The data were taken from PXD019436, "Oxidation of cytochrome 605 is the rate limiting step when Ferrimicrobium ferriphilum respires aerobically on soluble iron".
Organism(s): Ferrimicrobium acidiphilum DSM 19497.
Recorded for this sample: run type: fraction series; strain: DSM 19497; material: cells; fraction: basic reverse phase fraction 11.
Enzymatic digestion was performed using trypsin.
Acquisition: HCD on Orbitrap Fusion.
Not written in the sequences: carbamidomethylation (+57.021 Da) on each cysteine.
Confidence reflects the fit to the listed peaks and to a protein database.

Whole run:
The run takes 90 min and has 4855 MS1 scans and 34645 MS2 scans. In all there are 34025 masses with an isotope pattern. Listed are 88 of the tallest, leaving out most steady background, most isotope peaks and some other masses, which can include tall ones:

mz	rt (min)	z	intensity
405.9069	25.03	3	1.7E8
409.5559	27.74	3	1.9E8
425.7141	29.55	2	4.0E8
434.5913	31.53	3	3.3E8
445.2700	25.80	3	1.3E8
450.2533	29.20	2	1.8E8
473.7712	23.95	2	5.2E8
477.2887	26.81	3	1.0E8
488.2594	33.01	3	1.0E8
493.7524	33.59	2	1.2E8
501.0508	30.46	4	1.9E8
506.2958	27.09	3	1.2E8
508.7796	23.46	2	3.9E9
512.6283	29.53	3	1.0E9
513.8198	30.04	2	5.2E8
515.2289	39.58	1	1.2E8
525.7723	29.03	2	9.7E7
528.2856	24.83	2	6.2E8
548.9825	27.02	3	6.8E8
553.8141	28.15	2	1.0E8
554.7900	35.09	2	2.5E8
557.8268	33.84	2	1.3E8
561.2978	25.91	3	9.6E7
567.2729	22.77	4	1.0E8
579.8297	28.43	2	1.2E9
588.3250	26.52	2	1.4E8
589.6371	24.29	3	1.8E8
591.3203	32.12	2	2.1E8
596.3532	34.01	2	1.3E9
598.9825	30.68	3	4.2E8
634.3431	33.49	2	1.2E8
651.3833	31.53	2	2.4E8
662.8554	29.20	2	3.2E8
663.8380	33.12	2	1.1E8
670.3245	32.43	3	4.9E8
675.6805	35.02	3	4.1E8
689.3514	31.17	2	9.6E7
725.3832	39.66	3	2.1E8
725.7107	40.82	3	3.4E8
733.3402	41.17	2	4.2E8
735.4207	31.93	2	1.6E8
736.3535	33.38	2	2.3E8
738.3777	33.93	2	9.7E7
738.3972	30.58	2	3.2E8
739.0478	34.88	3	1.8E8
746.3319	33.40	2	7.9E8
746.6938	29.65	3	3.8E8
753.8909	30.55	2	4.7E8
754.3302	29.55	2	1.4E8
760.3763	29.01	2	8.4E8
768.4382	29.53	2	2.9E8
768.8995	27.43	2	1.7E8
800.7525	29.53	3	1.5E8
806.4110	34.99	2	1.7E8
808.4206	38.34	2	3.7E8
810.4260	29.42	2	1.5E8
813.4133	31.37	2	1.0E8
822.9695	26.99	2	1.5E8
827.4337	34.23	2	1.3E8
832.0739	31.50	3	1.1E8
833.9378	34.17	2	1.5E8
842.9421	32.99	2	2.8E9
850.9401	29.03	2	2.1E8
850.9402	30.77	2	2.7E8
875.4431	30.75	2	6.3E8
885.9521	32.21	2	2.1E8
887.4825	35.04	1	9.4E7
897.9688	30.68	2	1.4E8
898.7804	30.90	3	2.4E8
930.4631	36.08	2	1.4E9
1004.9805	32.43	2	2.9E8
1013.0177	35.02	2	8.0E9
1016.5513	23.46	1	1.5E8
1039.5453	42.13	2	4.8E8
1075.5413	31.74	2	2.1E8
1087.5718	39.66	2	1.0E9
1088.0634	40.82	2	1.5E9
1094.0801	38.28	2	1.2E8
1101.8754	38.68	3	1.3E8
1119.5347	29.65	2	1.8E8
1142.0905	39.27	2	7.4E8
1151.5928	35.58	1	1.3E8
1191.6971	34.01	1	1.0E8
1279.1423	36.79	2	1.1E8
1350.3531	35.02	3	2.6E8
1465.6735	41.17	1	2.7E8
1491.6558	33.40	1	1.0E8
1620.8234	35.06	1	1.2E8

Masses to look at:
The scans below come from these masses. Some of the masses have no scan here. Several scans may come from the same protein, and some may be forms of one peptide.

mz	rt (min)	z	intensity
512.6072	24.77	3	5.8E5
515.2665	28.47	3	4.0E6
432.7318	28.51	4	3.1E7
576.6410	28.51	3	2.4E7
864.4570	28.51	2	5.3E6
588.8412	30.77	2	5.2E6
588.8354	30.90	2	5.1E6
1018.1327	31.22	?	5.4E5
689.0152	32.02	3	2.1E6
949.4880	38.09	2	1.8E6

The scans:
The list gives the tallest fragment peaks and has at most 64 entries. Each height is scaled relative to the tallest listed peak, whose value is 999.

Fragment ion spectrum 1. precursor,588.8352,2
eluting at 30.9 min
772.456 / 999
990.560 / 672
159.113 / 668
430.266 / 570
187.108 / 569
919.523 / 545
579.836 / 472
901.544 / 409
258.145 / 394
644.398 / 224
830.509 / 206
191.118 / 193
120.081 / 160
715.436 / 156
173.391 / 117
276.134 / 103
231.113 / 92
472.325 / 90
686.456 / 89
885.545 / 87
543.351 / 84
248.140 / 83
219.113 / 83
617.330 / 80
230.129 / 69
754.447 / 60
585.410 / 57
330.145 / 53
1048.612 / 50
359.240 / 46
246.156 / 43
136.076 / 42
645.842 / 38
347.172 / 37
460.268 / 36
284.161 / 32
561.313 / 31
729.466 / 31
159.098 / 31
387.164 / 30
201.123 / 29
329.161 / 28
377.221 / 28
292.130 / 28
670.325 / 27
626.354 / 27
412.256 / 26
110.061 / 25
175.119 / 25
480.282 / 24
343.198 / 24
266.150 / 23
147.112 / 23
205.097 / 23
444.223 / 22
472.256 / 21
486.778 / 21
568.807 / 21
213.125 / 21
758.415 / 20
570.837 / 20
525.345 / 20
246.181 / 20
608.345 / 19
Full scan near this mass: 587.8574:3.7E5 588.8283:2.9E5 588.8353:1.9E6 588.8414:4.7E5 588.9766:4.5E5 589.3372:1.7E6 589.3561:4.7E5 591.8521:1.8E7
Best candidate: SVAFGATLPSVK
Reliability: very strong
Source protein: Glycerol uptake facilitator protein (glpF, A0A0D8FTB5)
Identified fragments: immonium F 120.081, y1 147.112, a2 159.113, b2 187.108, int AF-28 191.118, int FG 205.097, int AF 219.113, y2 246.181, b3 258.145, int PSV-18 266.150, int PSV 284.161, int GATL 343.198, y4-18 412.256, y4 430.266, b5-18 444.223, y9^2 460.268, y10-18^2 486.778, y5-18 525.345, y5 543.351, p-18^2 579.836, y6 644.398, y7 715.436, y8-18 754.447, y8 772.456, y9 919.523, y10 990.560
Likely also present: QFAGSTILIAR, charge 2, m/z 588.84; its peaks: y1 175.119, y2 246.156, b2 276.134, b3 347.172, y3 359.240, y4 472.325, y5 585.410, y6 686.456, y8 830.509, y9 901.544, y10 1048.612

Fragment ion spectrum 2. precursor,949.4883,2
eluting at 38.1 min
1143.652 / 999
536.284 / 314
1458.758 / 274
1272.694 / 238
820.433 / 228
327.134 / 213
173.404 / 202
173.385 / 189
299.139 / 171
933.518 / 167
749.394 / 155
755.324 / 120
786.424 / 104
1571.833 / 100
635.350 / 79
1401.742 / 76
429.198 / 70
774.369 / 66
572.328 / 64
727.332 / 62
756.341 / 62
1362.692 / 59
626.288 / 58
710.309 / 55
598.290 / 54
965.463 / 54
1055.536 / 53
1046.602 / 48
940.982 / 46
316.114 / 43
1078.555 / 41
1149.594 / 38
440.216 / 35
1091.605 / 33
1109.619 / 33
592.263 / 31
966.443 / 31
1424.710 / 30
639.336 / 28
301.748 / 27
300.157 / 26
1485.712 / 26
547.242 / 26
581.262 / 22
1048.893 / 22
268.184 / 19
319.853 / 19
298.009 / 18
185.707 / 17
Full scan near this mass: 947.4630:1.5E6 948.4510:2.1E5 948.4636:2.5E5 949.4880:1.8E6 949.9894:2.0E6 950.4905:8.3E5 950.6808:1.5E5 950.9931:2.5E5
Best candidate: YYLGEEPILANVPTYR
Reliability: very strong
Source protein: Circularly permuted ATP-grasp type 2 domain-containing protein (FEAC_01590, A0A0D8FZ02)
Identified fragments: a2 299.139, int LGE 300.157, int GEE 316.114, b2 327.134, int LGEE 429.198, b3 440.216, y4 536.284, y10^2 572.328, a5 598.290, b5 626.288, y5 635.350, a6 727.332, y6 749.394, b6 755.324, y14^2 786.424, y7 820.433, y8 933.518, p-17^2 940.982, b8 965.463, y9 1046.602, b9 1078.555, y10 1143.652, b10 1149.594, y11 1272.694, b12 1362.692, y12 1401.742, y13 1458.758, y14 1571.833

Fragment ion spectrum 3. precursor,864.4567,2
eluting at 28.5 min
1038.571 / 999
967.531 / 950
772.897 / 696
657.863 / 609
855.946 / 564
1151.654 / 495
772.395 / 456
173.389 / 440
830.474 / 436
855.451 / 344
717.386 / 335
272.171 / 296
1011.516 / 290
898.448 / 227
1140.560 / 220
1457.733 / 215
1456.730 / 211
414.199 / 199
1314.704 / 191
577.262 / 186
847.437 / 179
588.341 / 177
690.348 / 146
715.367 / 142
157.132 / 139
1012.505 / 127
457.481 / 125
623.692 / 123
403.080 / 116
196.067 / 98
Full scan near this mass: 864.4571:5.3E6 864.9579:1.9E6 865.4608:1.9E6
Best candidate: AINDYLAHLETSKPR
Reliability: very strong
Source protein: Uncharacterized protein (FEAC_09580, A0A0D8FVX7)
Identified fragments: a2 157.132, y2 272.171, b4 414.199, b5 577.262, y5 588.341, y11^2 657.863, b6 690.348, y12^2 715.367, y6 717.386, y13^2 772.395, y13^2 iso1 772.897, y7 830.474, p-18^2 855.451, p-17^2 855.946, b8 898.448, y8 967.531, b9 1011.516, y9 1038.571, b10 1140.560, y10 1151.654, y11 1314.704, b13 1456.730, b13 iso1 1457.733

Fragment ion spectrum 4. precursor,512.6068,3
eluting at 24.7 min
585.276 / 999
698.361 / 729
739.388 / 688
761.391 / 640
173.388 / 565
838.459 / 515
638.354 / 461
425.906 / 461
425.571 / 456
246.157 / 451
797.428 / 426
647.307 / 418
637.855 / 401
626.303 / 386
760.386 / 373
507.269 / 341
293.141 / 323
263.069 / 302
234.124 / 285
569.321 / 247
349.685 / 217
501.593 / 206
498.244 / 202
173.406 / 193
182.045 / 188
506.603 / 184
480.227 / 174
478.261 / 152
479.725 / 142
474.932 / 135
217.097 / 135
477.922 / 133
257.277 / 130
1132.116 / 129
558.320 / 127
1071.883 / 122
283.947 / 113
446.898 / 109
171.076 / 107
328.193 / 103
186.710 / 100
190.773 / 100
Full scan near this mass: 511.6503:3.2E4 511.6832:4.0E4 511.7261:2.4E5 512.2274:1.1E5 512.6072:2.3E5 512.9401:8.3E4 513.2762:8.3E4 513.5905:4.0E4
Best candidate: NFHGGLIVISHDAR
Reliability: very strong
Source protein: Putative ABC transporter ATP-binding protein YheS (yheS, A0A0D8FYT7)
Identified fragments: a2 234.124, y2 246.157, y5^2 293.141, y6^2 349.685, y12^3 425.571, y12^3 iso1 425.906, y4-18 480.227, y4 498.244, p-18^3 506.603, y11^2 569.321, y5 585.276, b6 626.303, y12^2 637.855, y12^2 iso1 638.354, y6 698.361, b7 739.388, y7 797.428, b8 838.459

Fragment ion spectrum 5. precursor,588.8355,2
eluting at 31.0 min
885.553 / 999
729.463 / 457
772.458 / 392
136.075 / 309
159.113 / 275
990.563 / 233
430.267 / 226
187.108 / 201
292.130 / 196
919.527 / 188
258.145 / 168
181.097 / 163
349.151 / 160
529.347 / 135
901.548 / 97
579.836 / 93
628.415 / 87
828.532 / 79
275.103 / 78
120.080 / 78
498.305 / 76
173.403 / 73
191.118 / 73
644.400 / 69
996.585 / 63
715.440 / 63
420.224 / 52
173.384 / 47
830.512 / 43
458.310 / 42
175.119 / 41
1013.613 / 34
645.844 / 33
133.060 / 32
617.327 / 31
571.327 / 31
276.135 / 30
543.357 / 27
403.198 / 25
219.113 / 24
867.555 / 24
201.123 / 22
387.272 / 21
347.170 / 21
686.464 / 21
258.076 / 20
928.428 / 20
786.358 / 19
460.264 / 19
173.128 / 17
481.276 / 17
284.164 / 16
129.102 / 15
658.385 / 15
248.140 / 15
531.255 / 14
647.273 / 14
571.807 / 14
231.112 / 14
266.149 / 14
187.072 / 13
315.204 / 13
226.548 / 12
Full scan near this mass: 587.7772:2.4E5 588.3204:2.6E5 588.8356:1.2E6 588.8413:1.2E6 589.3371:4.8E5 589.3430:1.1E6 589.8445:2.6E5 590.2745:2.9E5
Same precursor as scan 1 and at about the same time. Recurring here: scan 1's y4, y5, y6, y7, y8, y9, y9^2 and y10.
Best candidate: SVAFGATLPSVK
Reliability: very strong
Source protein: Glycerol uptake facilitator protein (glpF, A0A0D8FTB5)
Identified fragments: immonium F 120.080, y1-18 129.102, a2 159.113, b2 187.108, b3 258.145, int AFG 276.135, y3-18 315.204, int AFGA 347.170, y4 430.267, y9^2 460.264, y5 543.357, p-18^2 579.836, y6 644.400, y7 715.440, y8 772.458, y9 919.527, y10 990.563

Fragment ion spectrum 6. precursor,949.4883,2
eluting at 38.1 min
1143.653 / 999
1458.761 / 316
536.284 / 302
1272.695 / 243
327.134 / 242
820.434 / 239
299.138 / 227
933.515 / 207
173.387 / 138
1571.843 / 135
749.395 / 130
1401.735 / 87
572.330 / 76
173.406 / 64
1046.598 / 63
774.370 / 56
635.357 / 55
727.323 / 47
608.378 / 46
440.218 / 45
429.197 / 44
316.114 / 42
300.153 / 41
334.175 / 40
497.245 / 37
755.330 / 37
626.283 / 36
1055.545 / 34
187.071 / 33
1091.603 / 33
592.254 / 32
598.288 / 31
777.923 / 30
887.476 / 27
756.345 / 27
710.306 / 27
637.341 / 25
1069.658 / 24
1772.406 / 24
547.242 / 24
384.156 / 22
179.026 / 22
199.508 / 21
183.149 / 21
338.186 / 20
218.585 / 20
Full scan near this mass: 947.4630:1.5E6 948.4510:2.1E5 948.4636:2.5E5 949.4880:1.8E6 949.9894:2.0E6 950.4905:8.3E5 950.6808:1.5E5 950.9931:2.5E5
The same precursor as scan 2 and at about the same time. Recurring here: scan 2's y8, y9, y10, y10^2, y11, y12, y13 and y14.
Best candidate: YYLGEEPILANVPTYR
Reliability: very strong
Source protein: Circularly permuted ATP-grasp type 2 domain-containing protein (FEAC_01590, A0A0D8FZ02)
Identified fragments: int GE 187.071, a2 299.138, int GEE 316.114, b2 327.134, int YLG 334.175, y2 338.186, int LGEE 429.197, b3 440.218, b4 497.245, y4 536.284, y10^2 572.330, a5 598.288, int PILANV 608.378, b5 626.283, y5 635.357, y6 749.395, b6 755.330, y7 820.434, y8 933.515, y9 1046.598, y10 1143.653, y11 1272.695, y12 1401.735, y13 1458.761, y14 1571.843

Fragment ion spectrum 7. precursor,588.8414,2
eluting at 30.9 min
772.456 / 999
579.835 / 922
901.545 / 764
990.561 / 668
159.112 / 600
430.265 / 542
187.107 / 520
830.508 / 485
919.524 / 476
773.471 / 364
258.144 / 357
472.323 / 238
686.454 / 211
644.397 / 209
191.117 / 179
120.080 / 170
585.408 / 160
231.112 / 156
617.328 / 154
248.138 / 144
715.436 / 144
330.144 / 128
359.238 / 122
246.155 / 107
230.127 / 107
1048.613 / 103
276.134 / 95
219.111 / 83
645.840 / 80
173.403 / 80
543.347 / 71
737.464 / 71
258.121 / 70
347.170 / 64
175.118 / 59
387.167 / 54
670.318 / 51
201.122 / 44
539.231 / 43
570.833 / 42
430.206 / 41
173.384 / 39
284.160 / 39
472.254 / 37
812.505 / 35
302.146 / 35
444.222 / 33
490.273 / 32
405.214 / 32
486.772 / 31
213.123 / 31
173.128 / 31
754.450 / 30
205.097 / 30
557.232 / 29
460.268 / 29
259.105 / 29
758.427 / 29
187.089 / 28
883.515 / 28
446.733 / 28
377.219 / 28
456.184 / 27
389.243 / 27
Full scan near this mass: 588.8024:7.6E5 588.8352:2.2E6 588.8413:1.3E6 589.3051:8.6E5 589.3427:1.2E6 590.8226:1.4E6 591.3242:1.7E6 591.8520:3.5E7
Best candidate: QFAGSTILIAR
Reliability: very strong
Source protein: 3-isopropylmalate dehydratase small subunit (leuD, A0A0D8FW18)
Identified fragments: immonium F 120.080, y1 175.118, y2 246.155, a2 248.138, b2-18 258.121, b2-17 259.105, b2 276.134, b3-17 330.144, b3 347.170, y3 359.238, b4-17 387.167, y4 472.323, p-18^2 579.835, y5 585.408, y6 686.454, y8 830.508, y9 901.545, y10 1048.613
Likely also present: SVAFGATLPSVK, charge 2, m/z 588.84; its peaks: b2 187.107, b3 258.144, b4 405.214, y4 430.265, y5 543.347, y6 644.397, y7 715.436, y8 772.456, y9 919.524, y10 990.561

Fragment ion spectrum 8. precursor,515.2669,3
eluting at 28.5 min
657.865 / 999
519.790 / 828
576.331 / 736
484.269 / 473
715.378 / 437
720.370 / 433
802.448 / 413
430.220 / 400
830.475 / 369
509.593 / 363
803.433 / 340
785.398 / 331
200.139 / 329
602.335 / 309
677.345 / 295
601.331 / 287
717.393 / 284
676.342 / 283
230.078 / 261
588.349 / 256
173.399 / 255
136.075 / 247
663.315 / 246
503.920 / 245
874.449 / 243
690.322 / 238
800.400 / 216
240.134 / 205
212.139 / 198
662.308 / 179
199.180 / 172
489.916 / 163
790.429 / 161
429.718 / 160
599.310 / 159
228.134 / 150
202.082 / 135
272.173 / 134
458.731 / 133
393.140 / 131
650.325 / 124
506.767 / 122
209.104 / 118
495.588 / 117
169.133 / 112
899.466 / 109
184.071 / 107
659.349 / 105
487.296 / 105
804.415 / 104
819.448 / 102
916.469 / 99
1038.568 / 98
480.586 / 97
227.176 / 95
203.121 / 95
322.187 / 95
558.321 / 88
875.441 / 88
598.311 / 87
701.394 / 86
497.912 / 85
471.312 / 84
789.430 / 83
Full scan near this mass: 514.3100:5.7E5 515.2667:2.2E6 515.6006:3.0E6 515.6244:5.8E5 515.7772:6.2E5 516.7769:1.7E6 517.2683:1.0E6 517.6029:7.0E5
Against scan 3, this peptide measures about 184.12 Da lighter. The peaks in common include scan 3's y2, y5, y6, y7, y9, y11^2 and y12^2. Shifted by that mass: scan 3's b4 to 230.078 (b2 here), b5 to 393.140 (b3 here).
Best candidate: NDYLAHLETSKPR
Reliability: very strong
Source protein: Uncharacterized protein (FEAC_09580, A0A0D8FVX7)
Identified fragments: immonium Y 136.075, a2 202.082, int AH 209.104, b2 230.078, y2 272.173, int LAH 322.187, b3 393.140, y8^2 484.269, y4 487.296, p-17^3 509.593, y9^2 519.790, y10^2 576.331, y5 588.349, y11^2 657.865, b12-18^2 676.342, y12^2 715.378, y6 717.393, y7 830.475, y9 1038.568

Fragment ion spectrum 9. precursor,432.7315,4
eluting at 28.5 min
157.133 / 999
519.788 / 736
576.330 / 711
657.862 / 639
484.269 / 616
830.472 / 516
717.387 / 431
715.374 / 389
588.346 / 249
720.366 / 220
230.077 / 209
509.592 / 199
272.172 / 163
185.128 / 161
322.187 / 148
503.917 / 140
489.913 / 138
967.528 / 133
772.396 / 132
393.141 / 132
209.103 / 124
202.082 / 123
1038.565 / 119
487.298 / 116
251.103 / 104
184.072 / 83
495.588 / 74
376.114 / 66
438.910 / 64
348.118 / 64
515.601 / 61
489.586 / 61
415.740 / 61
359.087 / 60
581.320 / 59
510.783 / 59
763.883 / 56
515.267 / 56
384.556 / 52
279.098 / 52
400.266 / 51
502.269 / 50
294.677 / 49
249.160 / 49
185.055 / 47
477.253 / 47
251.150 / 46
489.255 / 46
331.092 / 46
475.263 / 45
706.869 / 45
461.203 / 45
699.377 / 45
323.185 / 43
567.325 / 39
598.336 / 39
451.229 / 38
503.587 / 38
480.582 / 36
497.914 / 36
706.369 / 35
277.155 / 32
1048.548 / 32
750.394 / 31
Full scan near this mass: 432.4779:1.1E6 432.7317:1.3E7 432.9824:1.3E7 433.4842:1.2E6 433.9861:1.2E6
Same neutral mass as scan 3, at another charge and at about the same time. Shared peaks include that scan's y5, y6, y7, y8, y9, y11^2, y12^2 and y13^2.
Best candidate: AINDYLAHLETSKPR
Reliability: very strong
Source protein: Uncharacterized protein (FEAC_09580, A0A0D8FVX7)
Identified fragments: a2 157.133, b2 185.128, int ND-28 202.082, int AH 209.103, int ND 230.077, int YL-28 249.160, int DY-28 251.103, int HL 251.150, y2 272.172, int YL 277.155, int DY 279.098, y5^2 294.677, int LAH 322.187, y8^3 323.185, y10^3 384.556, int NDY 393.141, y3 400.266, y7^2 415.740, y11^3 438.910, int AHLE 451.229, y8-18^2 475.263, y12^3 477.253, y8^2 484.269, y4 487.298, y9-18^2 510.783, y13^3 515.267, y13^3 iso1 515.601, y9^2 519.788, y10-18^2 567.325, y10^2 576.330, y5 588.346, y11^2 657.862, y6-18 699.377, y12-18^2 706.369, y12-18^2 iso1 706.869, y12^2 715.374, y6 717.387, b13-17^2 720.366, y13-17^2 763.883, y13^2 772.396, y7 830.472, y8 967.528, y9 1038.565

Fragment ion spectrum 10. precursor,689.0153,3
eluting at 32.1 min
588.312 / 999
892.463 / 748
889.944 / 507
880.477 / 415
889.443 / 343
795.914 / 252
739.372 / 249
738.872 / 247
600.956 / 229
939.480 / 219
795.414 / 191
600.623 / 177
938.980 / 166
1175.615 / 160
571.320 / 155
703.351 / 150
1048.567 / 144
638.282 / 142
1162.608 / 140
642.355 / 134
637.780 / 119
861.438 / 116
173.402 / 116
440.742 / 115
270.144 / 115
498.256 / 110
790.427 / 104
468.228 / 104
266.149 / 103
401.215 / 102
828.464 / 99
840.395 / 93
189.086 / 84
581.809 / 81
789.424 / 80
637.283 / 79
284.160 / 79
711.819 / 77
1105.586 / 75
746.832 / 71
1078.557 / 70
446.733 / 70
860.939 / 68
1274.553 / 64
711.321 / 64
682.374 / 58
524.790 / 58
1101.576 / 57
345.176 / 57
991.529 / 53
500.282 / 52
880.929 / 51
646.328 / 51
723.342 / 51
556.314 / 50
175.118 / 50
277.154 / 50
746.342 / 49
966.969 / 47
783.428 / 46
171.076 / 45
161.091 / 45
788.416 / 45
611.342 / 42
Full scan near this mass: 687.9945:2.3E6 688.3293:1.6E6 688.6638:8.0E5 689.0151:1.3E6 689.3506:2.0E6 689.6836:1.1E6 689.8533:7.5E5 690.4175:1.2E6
Best candidate: STVGMLANEGGPAPTAIWHR
Reliability: very strong
Source protein: Regulator of SigK (FEAC_06470, A0A0D8FW66)
Identified fragments: a2 161.091, b2-18 171.076, y1 175.118, b2 189.086, int PAP 266.149, b3-18 270.144, b4 345.176, y7^2 440.742, y3 498.256, y9^2 524.790, y11^2 581.809, y4 611.342, y12^2 646.328, y5 682.374, y13^2 703.351, y14^2 738.872, y14^2 iso1 739.372, y6 783.428, y15^2 795.414, y15^2 iso1 795.914, y16^2 860.939, y16^2 iso1 861.438, y7 880.477, y17-17^2 880.929, y17^2 889.443, y17^2 iso1 889.944, y18^2 938.980, y18^2 iso1 939.480, y9 1048.567, y10 1105.586, y11 1162.608
Likely also present: MDFVHHGTFAEFAAVPER, charge 3, m/z 687.66; its peaks: y3 401.215, y4 500.282, y5 571.320, y6 642.355, y7 789.424

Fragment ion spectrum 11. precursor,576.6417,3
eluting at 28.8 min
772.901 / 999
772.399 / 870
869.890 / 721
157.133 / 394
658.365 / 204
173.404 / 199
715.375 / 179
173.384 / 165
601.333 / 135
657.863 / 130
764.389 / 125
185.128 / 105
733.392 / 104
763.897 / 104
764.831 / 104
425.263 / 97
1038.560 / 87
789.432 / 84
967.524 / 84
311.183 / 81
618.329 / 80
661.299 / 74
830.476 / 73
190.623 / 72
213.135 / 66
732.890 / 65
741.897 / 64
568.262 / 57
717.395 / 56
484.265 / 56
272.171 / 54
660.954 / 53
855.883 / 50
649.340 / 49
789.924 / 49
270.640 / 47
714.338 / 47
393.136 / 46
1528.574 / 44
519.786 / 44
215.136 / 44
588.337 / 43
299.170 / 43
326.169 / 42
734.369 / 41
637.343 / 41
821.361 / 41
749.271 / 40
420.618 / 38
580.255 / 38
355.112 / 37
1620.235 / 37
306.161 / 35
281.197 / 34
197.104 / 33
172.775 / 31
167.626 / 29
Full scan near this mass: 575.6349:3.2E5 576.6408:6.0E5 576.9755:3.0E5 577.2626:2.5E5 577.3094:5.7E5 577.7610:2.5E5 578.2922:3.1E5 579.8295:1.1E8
The same neutral mass as scan 3, in a different charge state and at about the same time. Shared peaks include that scan's y5, y6, y7, y8, y9, y11^2, y12^2 and y13^2.
Best candidate: AINDYLAHLETSKPR
Reliability: very strong
Source protein: Uncharacterized protein (FEAC_09580, A0A0D8FVX7)
Identified fragments: a2 157.133, b2 185.128, y2 272.171, b3 299.170, int NDY 393.136, y8^2 484.265, y9^2 519.786, y5 588.337, y11-17^2 649.340, y11^2 657.863, y11^2 iso1 658.365, y12^2 715.375, y6 717.395, y13-17^2 763.897, y13^2 772.399, y13^2 iso1 772.901, y7 830.476, y8 967.524, y9 1038.560

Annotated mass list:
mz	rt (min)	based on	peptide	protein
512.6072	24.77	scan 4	NFHGGLIVISHDAR	yheS
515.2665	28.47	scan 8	NDYLAHLETSKPR	Uncharacterized protein (A0A0D8FVX7)
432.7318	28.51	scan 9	AINDYLAHLETSKPR	Uncharacterized protein (A0A0D8FVX7)
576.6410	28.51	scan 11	AINDYLAHLETSKPR	Uncharacterized protein (A0A0D8FVX7)
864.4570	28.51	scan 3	AINDYLAHLETSKPR	Uncharacterized protein (A0A0D8FVX7)
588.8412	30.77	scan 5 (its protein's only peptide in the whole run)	SVAFGATLPSVK	glpF (rests on one peptide)
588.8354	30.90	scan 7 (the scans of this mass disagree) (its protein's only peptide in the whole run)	QFAGSTILIAR	leuD (rests on one peptide)
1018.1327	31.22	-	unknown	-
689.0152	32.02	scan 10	STVGMLANEGGPAPTAIWHR	Regulator of SigK (A0A0D8FW66)
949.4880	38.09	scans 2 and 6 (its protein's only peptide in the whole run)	YYLGEEPILANVPTYR	Circularly permuted ATP-grasp type 2 domain-containing protein (A0A0D8FZ02) (rests on one peptide)

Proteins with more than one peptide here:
- Scans 3, 8, 9 and 11: 2 peptides of Uncharacterized protein (FEAC_09580, A0A0D8FVX7). These scans cover residues 16-30 of its 126 residues.